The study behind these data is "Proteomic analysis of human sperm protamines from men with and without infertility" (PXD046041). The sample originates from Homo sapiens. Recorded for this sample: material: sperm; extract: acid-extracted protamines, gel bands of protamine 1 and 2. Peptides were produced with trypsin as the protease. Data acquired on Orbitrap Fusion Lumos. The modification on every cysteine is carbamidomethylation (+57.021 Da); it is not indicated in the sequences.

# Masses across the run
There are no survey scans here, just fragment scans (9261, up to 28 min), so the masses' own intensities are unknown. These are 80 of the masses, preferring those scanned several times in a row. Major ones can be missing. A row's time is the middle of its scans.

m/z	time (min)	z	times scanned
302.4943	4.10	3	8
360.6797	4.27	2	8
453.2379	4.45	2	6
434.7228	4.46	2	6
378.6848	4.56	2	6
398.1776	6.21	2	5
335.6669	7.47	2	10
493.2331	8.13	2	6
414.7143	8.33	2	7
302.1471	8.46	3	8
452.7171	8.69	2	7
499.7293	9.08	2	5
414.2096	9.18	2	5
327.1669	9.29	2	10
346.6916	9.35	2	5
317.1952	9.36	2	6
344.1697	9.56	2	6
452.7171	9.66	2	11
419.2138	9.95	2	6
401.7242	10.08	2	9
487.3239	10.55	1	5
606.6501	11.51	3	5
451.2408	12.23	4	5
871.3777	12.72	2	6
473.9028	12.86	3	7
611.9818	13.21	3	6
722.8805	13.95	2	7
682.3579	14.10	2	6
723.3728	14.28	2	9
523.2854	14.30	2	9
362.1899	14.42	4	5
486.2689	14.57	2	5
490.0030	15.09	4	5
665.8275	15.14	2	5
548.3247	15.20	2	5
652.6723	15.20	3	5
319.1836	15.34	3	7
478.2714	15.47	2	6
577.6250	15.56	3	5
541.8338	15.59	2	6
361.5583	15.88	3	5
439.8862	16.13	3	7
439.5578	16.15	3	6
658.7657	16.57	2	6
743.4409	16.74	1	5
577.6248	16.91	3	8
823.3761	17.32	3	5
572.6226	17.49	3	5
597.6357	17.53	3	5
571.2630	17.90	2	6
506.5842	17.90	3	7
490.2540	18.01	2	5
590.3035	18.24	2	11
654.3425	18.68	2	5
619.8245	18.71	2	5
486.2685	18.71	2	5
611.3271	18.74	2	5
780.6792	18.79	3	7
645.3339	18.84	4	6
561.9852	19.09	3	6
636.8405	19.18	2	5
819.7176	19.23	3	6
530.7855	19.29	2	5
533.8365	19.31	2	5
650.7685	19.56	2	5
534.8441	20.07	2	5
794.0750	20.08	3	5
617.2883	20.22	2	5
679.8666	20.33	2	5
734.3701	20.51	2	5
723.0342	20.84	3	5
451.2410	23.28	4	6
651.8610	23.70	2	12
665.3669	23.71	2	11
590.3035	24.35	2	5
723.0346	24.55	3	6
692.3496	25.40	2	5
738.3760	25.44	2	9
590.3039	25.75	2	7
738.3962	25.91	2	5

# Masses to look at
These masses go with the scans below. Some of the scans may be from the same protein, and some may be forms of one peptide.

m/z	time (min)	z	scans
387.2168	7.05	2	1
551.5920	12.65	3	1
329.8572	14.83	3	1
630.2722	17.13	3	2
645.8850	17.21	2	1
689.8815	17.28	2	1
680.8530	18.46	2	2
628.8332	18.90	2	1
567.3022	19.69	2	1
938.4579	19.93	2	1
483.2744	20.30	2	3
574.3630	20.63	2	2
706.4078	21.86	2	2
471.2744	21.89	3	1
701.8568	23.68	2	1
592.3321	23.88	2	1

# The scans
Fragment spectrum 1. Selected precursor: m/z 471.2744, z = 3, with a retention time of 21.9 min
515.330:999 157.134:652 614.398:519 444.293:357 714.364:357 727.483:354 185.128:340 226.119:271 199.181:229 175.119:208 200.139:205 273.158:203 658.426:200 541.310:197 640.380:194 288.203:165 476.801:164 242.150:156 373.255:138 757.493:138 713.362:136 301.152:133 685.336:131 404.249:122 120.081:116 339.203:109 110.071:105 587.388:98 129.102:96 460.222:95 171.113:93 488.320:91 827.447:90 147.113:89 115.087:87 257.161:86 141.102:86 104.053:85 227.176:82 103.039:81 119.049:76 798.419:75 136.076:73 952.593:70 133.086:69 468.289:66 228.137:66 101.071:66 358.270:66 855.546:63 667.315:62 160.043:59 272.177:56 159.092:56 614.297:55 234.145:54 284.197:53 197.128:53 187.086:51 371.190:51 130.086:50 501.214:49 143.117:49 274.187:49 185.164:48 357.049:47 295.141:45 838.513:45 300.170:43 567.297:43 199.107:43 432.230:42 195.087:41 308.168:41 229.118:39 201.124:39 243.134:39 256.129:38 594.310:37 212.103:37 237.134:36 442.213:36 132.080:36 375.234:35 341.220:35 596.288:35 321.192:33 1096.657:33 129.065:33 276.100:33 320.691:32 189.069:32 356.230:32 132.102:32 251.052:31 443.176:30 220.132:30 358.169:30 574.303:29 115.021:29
Identified fragments: 175.119 = y1+ | 274.187 = y2+ | 373.255 = y3+ | 444.293 = y4+ | 515.330 = y5+ | 614.398 = y6+ | 727.483 = y7+ | 855.546 = y8+ | 952.593 = y9+ | 476.801 = y9++ | 1096.657 = y11+ | 185.128 = b2+ | 460.222 = b5+ | 685.336 = b7+ | 798.419 = b8+ | 257.161 = y2-NH3+ | 356.230 = y3-NH3+ | 838.513 = y8-NH3+ | 468.289 = y9-NH3++ | 442.213 = b5-H2O+ | 157.134 = a2+ | 432.230 = a5+ | 143.117 = internal VA-CO | 171.113 = internal VA | 189.069 = internal MG | 226.119 = internal PQ | 242.150 = internal QL | 276.100 = internal MGS | 284.197 = internal LVA | 339.203 = internal PQL | 341.220 = internal QLV | 101.071 = imm Q | 104.053 = imm M
ID: ALMGSPQLVAAVVR
Certainty: confident, 99%
Source protein: Junction plakoglobin (JUP, P14923)

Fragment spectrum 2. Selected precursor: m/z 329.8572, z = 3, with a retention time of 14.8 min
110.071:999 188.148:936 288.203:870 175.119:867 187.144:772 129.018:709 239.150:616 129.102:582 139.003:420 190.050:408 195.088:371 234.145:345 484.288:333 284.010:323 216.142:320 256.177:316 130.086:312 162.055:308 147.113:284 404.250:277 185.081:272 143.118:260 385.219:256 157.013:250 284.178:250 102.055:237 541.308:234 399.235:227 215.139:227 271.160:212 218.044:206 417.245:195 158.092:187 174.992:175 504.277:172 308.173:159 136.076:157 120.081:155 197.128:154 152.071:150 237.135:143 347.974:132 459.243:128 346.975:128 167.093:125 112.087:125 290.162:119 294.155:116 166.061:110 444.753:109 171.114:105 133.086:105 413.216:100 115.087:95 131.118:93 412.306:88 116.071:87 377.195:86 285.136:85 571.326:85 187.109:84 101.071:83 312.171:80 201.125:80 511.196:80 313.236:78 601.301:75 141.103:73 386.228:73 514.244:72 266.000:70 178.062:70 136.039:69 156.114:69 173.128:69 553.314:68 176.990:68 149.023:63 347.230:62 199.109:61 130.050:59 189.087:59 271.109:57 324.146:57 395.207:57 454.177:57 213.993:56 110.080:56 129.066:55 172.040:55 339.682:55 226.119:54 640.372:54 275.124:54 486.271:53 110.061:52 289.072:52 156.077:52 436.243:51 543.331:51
Identified fragments: 175.119 = y1+ | 288.203 = y2+ | 417.245 = y3+ | 504.277 = y4+ | 444.753 = y7++ | 256.177 = b2+ | 484.288 = b4+ | 158.092 = y1-NH3+ | 399.235 = y3-H2O+ | 486.271 = y4-H2O+ | 239.150 = b2-NH3+ | 120.081 = b2-NH3++ | 553.314 = b5-H2O+ | 385.219 = internal RLD | 102.055 = imm E | 112.087 = imm R-NH3
ID: VRLDSELR
Certainty: confident, 99%
Source protein: Keratin, type II cytoskeletal 71 (KRT71, Q3SY84) (or a close relative), a common contaminant

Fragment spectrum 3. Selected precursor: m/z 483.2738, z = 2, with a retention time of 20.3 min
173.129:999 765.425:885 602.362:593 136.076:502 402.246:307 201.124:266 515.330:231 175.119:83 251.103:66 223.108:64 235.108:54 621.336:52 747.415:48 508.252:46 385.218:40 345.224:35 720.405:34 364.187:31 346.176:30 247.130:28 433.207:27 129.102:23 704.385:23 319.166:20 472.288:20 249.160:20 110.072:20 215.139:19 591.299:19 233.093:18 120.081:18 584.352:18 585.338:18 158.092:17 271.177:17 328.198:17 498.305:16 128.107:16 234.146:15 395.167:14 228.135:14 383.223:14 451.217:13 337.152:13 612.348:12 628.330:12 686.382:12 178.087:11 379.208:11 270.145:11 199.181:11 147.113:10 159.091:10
Identified fragments: no assignments
ID: no confident match

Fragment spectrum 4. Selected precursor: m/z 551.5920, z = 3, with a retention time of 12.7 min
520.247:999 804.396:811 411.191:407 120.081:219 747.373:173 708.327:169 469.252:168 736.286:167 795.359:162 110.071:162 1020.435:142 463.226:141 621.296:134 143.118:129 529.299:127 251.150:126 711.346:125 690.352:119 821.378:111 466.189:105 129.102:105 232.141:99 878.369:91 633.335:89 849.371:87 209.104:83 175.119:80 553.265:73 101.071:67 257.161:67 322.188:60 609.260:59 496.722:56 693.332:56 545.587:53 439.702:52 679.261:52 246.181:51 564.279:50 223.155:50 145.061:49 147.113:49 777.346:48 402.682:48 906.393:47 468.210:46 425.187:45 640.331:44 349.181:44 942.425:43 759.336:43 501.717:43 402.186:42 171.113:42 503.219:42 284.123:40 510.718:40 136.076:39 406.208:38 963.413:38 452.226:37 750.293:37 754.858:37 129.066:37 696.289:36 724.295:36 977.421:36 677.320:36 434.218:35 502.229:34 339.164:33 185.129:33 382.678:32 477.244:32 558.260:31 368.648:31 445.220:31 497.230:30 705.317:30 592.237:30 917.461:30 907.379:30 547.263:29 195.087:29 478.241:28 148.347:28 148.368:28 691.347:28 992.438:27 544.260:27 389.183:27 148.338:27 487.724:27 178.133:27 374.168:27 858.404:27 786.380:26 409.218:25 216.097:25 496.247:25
Identified fragments: 175.119 = y1+ | 349.181 = y3+ | 477.244 = y4+ | 564.279 = y5+ | 621.296 = y6+ | 708.327 = y7+ | 795.359 = y8+ | 942.425 = y9+ | 209.104 = b2+ | 322.188 = b3+ | 409.218 = b4+ | 496.247 = b5+ | 711.346 = b7+ | 858.404 = b8+ | 777.346 = y8-H2O+ | 389.183 = y8-H2O++ | 478.241 = b5-H2O+ | 693.332 = b7-H2O+ | 545.587 = precursor-H2O+++ | 101.071 = imm Q | 110.071 = imm H | 120.081 = imm F
ID: AHLSSSQFSSGSQSSR
Certainty: confident, 99%
Source protein: Keratin, type I cytoskeletal 14 (KRT14, P02533) (or a close relative), a common contaminant

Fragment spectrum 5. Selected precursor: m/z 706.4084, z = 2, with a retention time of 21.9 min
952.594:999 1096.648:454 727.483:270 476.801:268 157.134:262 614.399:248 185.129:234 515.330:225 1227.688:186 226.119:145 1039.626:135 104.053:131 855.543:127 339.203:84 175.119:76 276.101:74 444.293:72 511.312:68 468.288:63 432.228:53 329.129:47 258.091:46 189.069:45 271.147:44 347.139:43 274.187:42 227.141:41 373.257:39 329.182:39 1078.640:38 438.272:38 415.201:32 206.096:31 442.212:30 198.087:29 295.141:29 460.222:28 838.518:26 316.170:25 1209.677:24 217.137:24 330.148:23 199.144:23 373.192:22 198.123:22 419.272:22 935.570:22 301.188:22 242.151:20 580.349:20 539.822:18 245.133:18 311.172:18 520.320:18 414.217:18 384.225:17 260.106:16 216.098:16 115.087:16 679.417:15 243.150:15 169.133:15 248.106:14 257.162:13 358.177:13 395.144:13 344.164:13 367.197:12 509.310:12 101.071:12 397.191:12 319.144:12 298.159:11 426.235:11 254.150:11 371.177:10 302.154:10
Same neutral mass as scan 1, in a different charge state and at about the same time. Shared peaks include scan 1's y4+, y5+, y6+, y7+, y8+, y9+, y9++ and y11+.
Identified fragments: 175.119 = y1+ | 274.187 = y2+ | 373.257 = y3+ | 444.293 = y4+ | 515.330 = y5+ | 614.399 = y6+ | 727.483 = y7+ | 855.543 = y8+ | 952.594 = y9+ | 476.801 = y9++ | 1039.626 = y10+ | 520.320 = y10++ | 1096.648 = y11+ | 1227.688 = y12+ | 185.129 = b2+ | 316.170 = b3+ | 373.192 = b4+ | 460.222 = b5+ | 257.162 = y2-NH3+ | 838.518 = y8-NH3+ | 935.570 = y9-NH3+ | 468.288 = y9-NH3++ | 511.312 = y10-H2O++ | 1078.640 = y11-H2O+ | 539.822 = y11-H2O++ | 1209.677 = y12-H2O+ | 298.159 = b3-H2O+ | 442.212 = b5-H2O+ | 157.134 = a2+ | 432.228 = a5+ | 189.069 = internal MG | 198.123 = internal PQ-CO | 199.144 = internal VV | 217.137 = internal LM-CO | 226.119 = internal PQ | 242.151 = internal QL | 245.133 = internal LM | 258.091 = internal MGS-H2O | 276.101 = internal MGS | 302.154 = internal LMG | 339.203 = internal PQL | 426.235 = internal SPQL | 438.272 = internal PQLV | 509.310 = internal PQLVA | 580.349 = internal PQLVAA | 101.071 = imm Q | 104.053 = imm M
ID: ALMGSPQLVAAVVR
Certainty: confident, 99%
Source protein: Junction plakoglobin (JUP, P14923)

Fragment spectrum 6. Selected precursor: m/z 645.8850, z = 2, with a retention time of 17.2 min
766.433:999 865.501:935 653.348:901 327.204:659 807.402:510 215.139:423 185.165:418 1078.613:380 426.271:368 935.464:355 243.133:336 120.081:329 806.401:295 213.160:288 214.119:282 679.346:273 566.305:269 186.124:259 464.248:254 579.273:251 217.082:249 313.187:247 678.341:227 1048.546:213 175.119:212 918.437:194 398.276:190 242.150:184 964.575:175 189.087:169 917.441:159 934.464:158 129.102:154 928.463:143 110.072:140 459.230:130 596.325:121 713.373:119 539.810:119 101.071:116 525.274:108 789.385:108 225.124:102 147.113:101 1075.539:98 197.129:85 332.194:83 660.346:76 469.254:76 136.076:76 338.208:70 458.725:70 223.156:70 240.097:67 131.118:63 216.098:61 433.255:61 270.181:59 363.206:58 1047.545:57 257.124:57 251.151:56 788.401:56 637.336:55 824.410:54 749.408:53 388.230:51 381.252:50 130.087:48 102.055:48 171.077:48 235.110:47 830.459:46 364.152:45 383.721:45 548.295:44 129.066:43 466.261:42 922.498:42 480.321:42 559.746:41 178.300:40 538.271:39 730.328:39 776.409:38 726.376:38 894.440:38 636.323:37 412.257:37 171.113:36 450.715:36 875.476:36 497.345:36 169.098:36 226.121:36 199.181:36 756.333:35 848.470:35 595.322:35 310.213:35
Identified fragments: 175.119 = y1+ | 388.230 = y3+ | 596.325 = y5+ | 653.348 = y6+ | 766.433 = y7+ | 383.721 = y7++ | 865.501 = y8+ | 433.255 = y8++ | 964.575 = y9+ | 1078.613 = y10+ | 539.810 = y10++ | 213.160 = b2+ | 327.204 = b3+ | 426.271 = b4+ | 636.323 = y6-NH3+ | 749.408 = y7-NH3+ | 848.470 = y8-NH3+ | 185.165 = a2+ | 398.276 = a4+ | 242.150 = internal LGA | 270.181 = internal VLG | 313.187 = internal VNV | 412.257 = internal VNVV | 110.072 = imm H
ID: LVNVVLGAHNVR
Certainty: confident, 99%
Source protein: Myeloblastin (PRTN3, P24158)

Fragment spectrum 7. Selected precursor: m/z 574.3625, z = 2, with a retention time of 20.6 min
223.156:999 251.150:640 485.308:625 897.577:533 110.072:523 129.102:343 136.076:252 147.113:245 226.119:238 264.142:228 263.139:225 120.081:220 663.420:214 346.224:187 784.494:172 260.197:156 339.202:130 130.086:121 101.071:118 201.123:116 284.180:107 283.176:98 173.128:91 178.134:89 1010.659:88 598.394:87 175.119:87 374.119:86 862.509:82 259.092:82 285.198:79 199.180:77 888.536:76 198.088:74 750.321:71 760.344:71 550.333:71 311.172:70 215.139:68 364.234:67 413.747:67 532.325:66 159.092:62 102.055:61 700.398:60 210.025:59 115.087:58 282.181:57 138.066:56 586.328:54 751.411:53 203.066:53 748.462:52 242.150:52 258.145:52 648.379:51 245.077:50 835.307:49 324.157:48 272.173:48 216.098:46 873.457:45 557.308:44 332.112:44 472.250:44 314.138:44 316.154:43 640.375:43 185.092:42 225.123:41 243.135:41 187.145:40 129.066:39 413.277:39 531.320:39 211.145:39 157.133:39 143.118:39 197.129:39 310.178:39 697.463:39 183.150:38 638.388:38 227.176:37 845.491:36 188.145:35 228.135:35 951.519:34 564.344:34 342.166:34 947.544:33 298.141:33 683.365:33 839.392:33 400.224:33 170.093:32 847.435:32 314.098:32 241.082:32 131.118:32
Identified fragments: 147.113 = y1+ | 260.197 = y2+ | 485.308 = y4+ | 598.394 = y5+ | 697.463 = y6+ | 784.494 = y7+ | 897.577 = y8+ | 1010.659 = y9+ | 251.150 = b2+ | 364.234 = b3+ | 550.333 = b5+ | 663.420 = b6+ | 888.536 = b8+ | 129.102 = y1-H2O+ | 130.086 = y1-NH3+ | 346.224 = b3-H2O+ | 532.325 = b5-H2O+ | 223.156 = a2+ | 173.128 = internal LS-CO | 183.150 = internal LP-CO | 199.180 = internal IL-CO | 201.123 = internal LS | 211.145 = internal LP | 226.119 = internal PQ | 227.176 = internal IL | 242.150 = internal QI | 339.202 = internal LPQ | 413.277 = internal ILSV | 101.071 = imm Q | 110.072 = imm H
ID: HILSVLPQIK
Certainty: confident, 99%
Source protein: Beta-defensin 129 (DEFB129, Q9H1M3)

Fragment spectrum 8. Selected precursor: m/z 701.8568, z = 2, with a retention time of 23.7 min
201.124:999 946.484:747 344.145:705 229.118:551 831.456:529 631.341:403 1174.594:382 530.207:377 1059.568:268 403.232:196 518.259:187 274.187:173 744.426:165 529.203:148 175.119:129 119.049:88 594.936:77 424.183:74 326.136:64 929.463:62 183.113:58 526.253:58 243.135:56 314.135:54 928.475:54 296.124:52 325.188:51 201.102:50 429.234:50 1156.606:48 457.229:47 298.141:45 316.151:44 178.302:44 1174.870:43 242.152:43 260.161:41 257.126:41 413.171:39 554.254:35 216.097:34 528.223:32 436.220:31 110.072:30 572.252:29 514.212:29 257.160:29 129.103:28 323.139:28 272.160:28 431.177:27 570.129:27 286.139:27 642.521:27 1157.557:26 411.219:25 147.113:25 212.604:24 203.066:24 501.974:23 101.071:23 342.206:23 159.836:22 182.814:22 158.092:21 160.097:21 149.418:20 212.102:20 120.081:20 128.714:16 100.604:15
Identified fragments: 175.119 = y1+ | 274.187 = y2+ | 403.232 = y3+ | 518.259 = y4+ | 631.341 = y5+ | 744.426 = y6+ | 831.456 = y7+ | 946.484 = y8+ | 1059.568 = y9+ | 1174.594 = y10+ | 229.118 = b2+ | 344.145 = b3+ | 457.229 = b4+ | 572.252 = b5+ | 158.092 = y1-NH3+ | 257.160 = y2-NH3+ | 928.475 = y8-H2O+ | 929.463 = y8-NH3+ | 326.136 = b3-H2O+ | 201.124 = a2+ | 316.151 = a3+ | 429.234 = a4+ | 203.066 = internal DS | 431.177 = internal DLDS
ID: N(deam)LDLDSIIDEVR
Certainty: confident, 98%
Source protein: Keratin, type II cytoskeletal 71 (KRT71, Q3SY84) (or a close relative), a common contaminant

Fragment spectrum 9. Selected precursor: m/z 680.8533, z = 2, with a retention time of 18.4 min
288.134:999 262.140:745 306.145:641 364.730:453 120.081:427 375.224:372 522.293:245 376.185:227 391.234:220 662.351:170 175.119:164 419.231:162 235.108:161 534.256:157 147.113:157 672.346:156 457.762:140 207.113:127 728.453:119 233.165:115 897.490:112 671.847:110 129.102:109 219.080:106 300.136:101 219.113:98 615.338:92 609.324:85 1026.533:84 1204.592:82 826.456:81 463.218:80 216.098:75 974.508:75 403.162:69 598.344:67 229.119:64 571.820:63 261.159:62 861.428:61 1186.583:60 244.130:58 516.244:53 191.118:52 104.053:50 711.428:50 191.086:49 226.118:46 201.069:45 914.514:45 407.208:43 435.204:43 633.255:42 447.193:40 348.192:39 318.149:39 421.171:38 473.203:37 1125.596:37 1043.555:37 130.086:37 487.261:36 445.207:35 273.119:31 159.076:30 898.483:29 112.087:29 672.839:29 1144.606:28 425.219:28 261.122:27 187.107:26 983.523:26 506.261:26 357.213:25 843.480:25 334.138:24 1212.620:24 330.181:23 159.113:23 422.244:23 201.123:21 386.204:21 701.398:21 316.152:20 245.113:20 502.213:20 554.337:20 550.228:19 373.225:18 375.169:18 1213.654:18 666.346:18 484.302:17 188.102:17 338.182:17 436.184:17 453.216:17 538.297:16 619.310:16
Identified fragments: 175.119 = y1+ | 728.453 = y6+ | 364.730 = y6++ | 843.480 = y7+ | 422.244 = y7++ | 914.514 = y8+ | 457.762 = y8++ | 1043.555 = y9+ | 571.820 = y10++ | 615.338 = y11++ | 219.080 = b2+ | 318.149 = b3+ | 447.193 = b4+ | 633.255 = b6+ | 1186.583 = b11+ | 484.302 = y4-NH3+ | 598.344 = y5-NH3+ | 711.428 = y6-NH3+ | 826.456 = y7-NH3+ | 897.490 = y8-NH3+ | 1026.533 = y9-NH3+ | 1125.596 = y10-NH3+ | 201.069 = b2-H2O+ | 300.136 = b3-H2O+ | 191.086 = a2+ | 671.847 = precursor-H2O++ | 672.346 = precursor-NH3++ | 316.152 = internal SVE | 104.053 = imm M | 112.087 = imm R-NH3
ID: MSVEADINGLRR
Certainty: confident, 99%
Source protein: Keratin, type I cytoskeletal 14 (KRT14, P02533) (or a close relative), a common contaminant

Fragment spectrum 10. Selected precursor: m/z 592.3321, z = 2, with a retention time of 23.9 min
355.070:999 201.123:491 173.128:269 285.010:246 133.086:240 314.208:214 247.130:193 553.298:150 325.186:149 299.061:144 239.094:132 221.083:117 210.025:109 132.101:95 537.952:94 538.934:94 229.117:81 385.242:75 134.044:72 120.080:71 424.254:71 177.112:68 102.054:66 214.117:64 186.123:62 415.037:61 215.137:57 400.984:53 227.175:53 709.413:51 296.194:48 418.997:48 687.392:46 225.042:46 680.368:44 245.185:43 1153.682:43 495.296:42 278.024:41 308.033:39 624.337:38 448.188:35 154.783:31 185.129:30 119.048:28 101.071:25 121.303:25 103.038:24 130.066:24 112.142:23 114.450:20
Identified fragments: 134.044 = y1+ | 247.130 = y2+ | 201.123 = b2+ | 314.208 = b3+ | 385.242 = b4+ | 709.413 = b7+ | 229.117 = y2-H2O+ | 296.194 = b3-H2O+ | 173.128 = a2+ | 325.186 = internal PLN | 424.254 = internal PLNV | 553.298 = internal PLNVE | 102.054 = imm E
ID: SLLAPLNVELD
Certainty: confident, 99%
Source protein: Keratin, type II cytoskeletal 71 (KRT71, Q3SY84) (or a close relative), a common contaminant

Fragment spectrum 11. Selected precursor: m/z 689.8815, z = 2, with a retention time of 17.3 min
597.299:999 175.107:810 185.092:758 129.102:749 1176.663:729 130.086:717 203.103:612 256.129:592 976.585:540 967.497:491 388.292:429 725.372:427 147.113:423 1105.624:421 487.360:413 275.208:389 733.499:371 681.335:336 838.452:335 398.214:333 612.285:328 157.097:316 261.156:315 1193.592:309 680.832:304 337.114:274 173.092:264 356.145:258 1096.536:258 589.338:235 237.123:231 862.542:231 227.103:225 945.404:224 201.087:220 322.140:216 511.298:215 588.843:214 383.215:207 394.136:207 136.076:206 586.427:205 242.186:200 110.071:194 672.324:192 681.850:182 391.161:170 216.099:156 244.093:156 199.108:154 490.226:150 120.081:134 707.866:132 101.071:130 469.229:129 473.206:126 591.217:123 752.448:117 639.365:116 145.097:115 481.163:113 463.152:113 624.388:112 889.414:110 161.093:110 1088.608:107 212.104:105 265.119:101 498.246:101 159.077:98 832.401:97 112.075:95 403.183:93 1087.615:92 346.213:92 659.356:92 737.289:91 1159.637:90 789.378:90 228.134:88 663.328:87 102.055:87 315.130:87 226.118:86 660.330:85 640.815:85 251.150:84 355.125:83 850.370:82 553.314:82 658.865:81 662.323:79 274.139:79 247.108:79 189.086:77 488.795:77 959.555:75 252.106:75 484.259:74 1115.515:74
Identified fragments: 147.113 = y1+ | 275.208 = y2+ | 388.292 = y3+ | 487.360 = y4+ | 586.427 = y5+ | 733.499 = y6+ | 862.542 = y7+ | 976.585 = y8+ | 488.795 = y8++ | 1105.624 = y9+ | 553.314 = y9++ | 1176.663 = y10+ | 639.365 = y11++ | 203.103 = b2+ | 274.139 = b3+ | 403.183 = b4+ | 129.102 = y1-H2O+ | 130.086 = y1-NH3+ | 959.555 = y8-NH3+ | 1087.615 = y9-H2O+ | 1088.608 = y9-NH3+ | 1159.637 = y10-NH3+ | 185.092 = b2-H2O+ | 256.129 = b3-H2O+ | 175.107 = a2+ | 315.130 = internal AEN | 346.213 = internal FVV | 391.161 = internal NEF | 102.055 = imm E | 120.081 = imm F
ID: TTAENEFVVLKK
Certainty: confident, 99%
Source protein: Keratin, type II cytoskeletal 73 (KRT73, Q86Y46) (or a close relative), a common contaminant

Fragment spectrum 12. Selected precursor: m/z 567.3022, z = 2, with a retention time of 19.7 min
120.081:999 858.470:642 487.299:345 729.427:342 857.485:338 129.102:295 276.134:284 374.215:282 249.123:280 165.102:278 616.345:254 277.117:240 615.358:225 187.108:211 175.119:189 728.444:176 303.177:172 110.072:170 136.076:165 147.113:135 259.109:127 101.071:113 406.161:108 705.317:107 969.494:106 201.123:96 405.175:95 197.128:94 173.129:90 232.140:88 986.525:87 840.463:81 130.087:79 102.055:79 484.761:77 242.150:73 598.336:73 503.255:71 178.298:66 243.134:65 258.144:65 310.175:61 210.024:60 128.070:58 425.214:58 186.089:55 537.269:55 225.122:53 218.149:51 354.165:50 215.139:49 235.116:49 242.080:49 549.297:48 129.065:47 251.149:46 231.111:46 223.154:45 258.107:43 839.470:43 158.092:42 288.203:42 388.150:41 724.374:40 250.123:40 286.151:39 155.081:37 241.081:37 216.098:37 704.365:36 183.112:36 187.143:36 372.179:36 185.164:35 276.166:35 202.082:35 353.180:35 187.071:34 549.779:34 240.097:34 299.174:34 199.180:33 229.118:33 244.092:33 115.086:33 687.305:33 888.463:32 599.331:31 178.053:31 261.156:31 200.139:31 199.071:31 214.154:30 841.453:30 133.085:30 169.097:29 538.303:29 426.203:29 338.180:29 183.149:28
Identified fragments: 175.119 = y1+ | 232.140 = y2+ | 303.177 = y3+ | 374.215 = y4+ | 487.299 = y5+ | 616.345 = y6+ | 729.427 = y7+ | 858.470 = y8+ | 986.525 = y9+ | 276.134 = b2+ | 405.175 = b3+ | 158.092 = y1-NH3+ | 286.151 = y3-NH3+ | 840.463 = y8-H2O+ | 841.453 = y8-NH3+ | 969.494 = y9-NH3+ | 484.761 = y9-H2O++ | 259.109 = b2-NH3+ | 388.150 = b3-NH3+ | 129.065 = internal AG | 215.139 = internal EL-CO | 225.122 = internal EL-H2O | 240.097 = internal QE-H2O | 243.134 = internal EL | 258.107 = internal QE | 354.165 = internal ELQ(deam)-H2O | 372.179 = internal ELQ(deam) | 101.071 = imm Q | 102.055 = imm E | 120.081 = imm F
ID: FQELQ(deam)LAAGR
Certainty: leaning, 80%
Other possibilities: FQ(deam)ELQLAAGR, doubtful, 10%
Same sequence; the site is what is uncertain.
Source protein: Keratin, type II cytoskeletal 71 (KRT71, Q3SY84) (or a close relative), a common contaminant

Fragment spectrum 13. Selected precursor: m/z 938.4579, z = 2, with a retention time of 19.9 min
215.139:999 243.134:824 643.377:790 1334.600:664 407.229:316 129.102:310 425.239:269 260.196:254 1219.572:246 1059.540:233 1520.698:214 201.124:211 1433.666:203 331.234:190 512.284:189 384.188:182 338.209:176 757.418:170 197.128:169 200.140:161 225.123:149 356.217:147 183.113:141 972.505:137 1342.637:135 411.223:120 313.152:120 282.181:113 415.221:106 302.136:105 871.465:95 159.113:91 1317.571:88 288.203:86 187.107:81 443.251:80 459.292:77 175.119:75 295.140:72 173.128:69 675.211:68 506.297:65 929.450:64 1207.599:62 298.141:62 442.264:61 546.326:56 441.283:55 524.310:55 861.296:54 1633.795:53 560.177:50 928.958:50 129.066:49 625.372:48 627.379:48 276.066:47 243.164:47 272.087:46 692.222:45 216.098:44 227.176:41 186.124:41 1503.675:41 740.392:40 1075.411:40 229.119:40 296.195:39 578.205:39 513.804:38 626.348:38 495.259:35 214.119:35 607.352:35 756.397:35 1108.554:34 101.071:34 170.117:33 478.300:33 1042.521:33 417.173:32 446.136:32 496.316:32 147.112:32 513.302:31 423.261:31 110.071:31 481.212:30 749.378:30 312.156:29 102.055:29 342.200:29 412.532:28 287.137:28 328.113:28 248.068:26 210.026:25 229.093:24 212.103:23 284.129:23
Identified fragments: 260.196 = y2+ | 331.234 = y3+ | 459.292 = y4+ | 546.326 = y5+ | 643.377 = y6+ | 757.418 = y7+ | 871.465 = y8+ | 972.505 = y9+ | 1059.540 = y10+ | 1219.572 = y11+ | 1334.600 = y12+ | 1433.666 = y13+ | 1520.698 = y14+ | 1633.795 = y15+ | 243.134 = b2+ | 356.217 = b3+ | 443.251 = b4+ | 441.283 = y4-H2O+ | 442.264 = y4-NH3+ | 625.372 = y6-H2O+ | 626.348 = y6-NH3+ | 740.392 = y7-NH3+ | 1042.521 = y10-NH3+ | 1317.571 = y12-NH3+ | 1503.675 = y14-NH3+ | 225.123 = b2-H2O+ | 338.209 = b3-H2O+ | 425.239 = b4-H2O+ | 524.310 = b5-H2O+ | 102.055 = a1+ | 215.139 = a2+ | 929.450 = precursor-H2O++ | 159.113 = internal SV-CO | 173.128 = internal LS-CO | 183.113 = internal LS-H2O | 187.107 = internal SV | 200.140 = internal AK | 201.124 = internal LS | 212.103 = internal NP | 216.098 = internal TN | 227.176 = internal IL | 229.093 = internal NN | 248.068 = internal CS | 276.066 = internal DC | 287.137 = internal SQA | 295.140 = internal PSQ-H2O | 302.136 = internal SVD | 313.152 = internal PSQ | 384.188 = internal PSQA | 415.221 = internal LSVD | 417.173 = internal STNN | 512.284 = internal PSQAK | 101.071 = imm Q
ID: EILSVDCSTNNPSQAKL
Certainty: confident, 99%
Source protein: Clusterin (CLU, P10909)

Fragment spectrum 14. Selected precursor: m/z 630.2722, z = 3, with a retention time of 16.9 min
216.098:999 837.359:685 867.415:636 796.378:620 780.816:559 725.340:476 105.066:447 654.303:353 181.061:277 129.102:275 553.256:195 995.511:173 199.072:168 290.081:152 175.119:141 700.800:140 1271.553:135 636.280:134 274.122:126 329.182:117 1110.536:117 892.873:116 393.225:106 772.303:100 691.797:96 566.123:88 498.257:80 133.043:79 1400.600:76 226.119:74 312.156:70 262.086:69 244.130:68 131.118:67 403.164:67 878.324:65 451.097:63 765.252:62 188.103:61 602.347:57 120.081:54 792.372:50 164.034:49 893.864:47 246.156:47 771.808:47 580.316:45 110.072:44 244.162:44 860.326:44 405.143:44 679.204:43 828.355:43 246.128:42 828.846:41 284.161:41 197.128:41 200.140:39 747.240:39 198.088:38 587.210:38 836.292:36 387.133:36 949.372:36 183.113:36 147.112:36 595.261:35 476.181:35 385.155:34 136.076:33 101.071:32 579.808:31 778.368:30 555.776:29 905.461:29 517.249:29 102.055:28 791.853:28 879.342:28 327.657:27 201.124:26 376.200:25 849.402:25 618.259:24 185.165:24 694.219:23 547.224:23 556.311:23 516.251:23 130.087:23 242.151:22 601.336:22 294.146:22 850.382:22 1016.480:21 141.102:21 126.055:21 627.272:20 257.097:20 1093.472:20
Identified fragments: no assignments
ID: no confident match

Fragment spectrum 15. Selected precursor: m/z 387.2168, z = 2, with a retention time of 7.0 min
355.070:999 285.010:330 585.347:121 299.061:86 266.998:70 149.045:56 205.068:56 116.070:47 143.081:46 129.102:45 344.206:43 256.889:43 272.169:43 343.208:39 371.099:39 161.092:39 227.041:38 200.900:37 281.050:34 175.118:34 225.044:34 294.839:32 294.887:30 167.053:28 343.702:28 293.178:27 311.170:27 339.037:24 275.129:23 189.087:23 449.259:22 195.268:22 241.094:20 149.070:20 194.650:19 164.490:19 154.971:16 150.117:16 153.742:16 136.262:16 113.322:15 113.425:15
Identified fragments: 175.118 = y1+ | 272.169 = y2+ | 343.208 = y3+ | 585.347 = y6+ | 293.178 = y6++ | 343.702 = y7++ | 189.087 = b2+ | 161.092 = a2+
ID: STGGKAPR
Certainty: fairly confident, 90%
Source protein: Histone H3.3 (H3-3A, P84243) (or a close relative)

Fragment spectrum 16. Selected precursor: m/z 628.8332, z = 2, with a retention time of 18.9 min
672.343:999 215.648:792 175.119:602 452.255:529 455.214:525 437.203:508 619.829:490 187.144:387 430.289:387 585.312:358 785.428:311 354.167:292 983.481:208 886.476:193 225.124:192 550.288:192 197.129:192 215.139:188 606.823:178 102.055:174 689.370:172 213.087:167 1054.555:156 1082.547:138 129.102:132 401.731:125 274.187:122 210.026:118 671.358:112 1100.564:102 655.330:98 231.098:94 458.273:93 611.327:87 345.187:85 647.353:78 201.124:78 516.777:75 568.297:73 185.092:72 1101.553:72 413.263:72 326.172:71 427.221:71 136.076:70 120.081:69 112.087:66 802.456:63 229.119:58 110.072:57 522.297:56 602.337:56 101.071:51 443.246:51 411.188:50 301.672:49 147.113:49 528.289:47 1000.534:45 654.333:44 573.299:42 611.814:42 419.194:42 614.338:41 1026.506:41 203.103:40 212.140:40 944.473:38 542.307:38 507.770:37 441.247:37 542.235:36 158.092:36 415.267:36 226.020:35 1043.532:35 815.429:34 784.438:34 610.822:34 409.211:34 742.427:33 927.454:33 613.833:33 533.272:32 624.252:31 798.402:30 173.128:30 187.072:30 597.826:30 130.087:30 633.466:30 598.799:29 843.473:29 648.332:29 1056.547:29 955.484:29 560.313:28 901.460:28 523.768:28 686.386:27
Identified fragments: 175.119 = y1+ | 274.187 = y2+ | 430.289 = y3+ | 602.337 = y5+ | 301.672 = y5++ | 689.370 = y6+ | 345.187 = y6++ | 802.456 = y7+ | 401.731 = y7++ | 452.255 = y8++ | 516.777 = y9++ | 225.124 = b2+ | 354.167 = b3+ | 455.214 = b4+ | 568.297 = b5+ | 655.330 = b6+ | 983.481 = b9+ | 1082.547 = b10+ | 158.092 = y1-NH3+ | 413.263 = y3-NH3+ | 528.289 = y4-NH3+ | 585.312 = y5-NH3+ | 671.358 = y6-H2O+ | 672.343 = y6-NH3+ | 784.438 = y7-H2O+ | 785.428 = y7-NH3+ | 886.476 = y8-NH3+ | 443.246 = y8-H2O++ | 507.770 = y9-H2O++ | 437.203 = b4-H2O+ | 550.288 = b5-H2O+ | 197.129 = a2+ | 326.172 = a3+ | 427.221 = a4+ | 955.484 = a9+ | 1054.555 = a10+ | 619.829 = precursor-H2O++ | 173.128 = internal LS-CO | 187.144 = internal TL-CO | 201.124 = internal LS | 203.103 = internal ET-CO | 213.087 = internal ET-H2O | 215.139 = internal TL | 231.098 = internal ET | 101.071 = imm Q | 102.055 = imm E | 112.087 = imm R-NH3
ID: (pyro)-QLETLSGDRVR
Certainty: confident, 99%
Source protein: Keratin, type II cytoskeletal 71 (KRT71, Q3SY84) (or a close relative), a common contaminant

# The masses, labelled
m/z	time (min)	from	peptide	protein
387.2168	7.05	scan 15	STGGKAPR	H3-3A (or a close relative)
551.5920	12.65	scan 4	AHLSSSQFSSGSQSSR	KRT14 (or a close relative), a contaminant
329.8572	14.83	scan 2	VRLDSELR	KRT71 (or a close relative), a contaminant
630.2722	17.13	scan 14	not assigned	-
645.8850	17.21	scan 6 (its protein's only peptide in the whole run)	LVNVVLGAHNVR	PRTN3 (rests on one peptide)
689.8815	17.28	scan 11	TTAENEFVVLKK	KRT73 (or a close relative), a contaminant
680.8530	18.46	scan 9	MSVEADINGLRR	KRT14 (or a close relative), a contaminant
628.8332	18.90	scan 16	(pyro)-QLETLSGDRVR	KRT71 (or a close relative), a contaminant
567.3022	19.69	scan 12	FQELQ(deam)LAAGR (site uncertain)	KRT71 (or a close relative), a contaminant
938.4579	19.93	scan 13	EILSVDCSTNNPSQAKL	CLU
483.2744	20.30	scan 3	not assigned	-
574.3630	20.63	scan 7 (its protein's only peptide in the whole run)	HILSVLPQIK	DEFB129 (rests on one peptide)
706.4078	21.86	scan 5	ALMGSPQLVAAVVR	JUP
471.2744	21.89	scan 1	ALMGSPQLVAAVVR	JUP
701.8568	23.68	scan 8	N(deam)LDLDSIIDEVR	KRT71 (or a close relative), a contaminant
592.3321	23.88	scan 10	SLLAPLNVELD	KRT71 (or a close relative), a contaminant

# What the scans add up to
- Scans 2, 8, 10, 12 and 16: 5 peptides of Keratin, type II cytoskeletal 71 (KRT71, Q3SY84), a common contaminant. These scans cover residues 110-120, 191-207, 294-305 and 327-336 of its 523 residues. 4 of the peptides could also come from a close relative.
- Scans 4 and 9: 2 peptides of Keratin, type I cytoskeletal 14 (KRT14, P02533), a common contaminant. These scans cover residues 212-223 and 424-439 of its 472 residues. 1 of the peptides could also come from a close relative.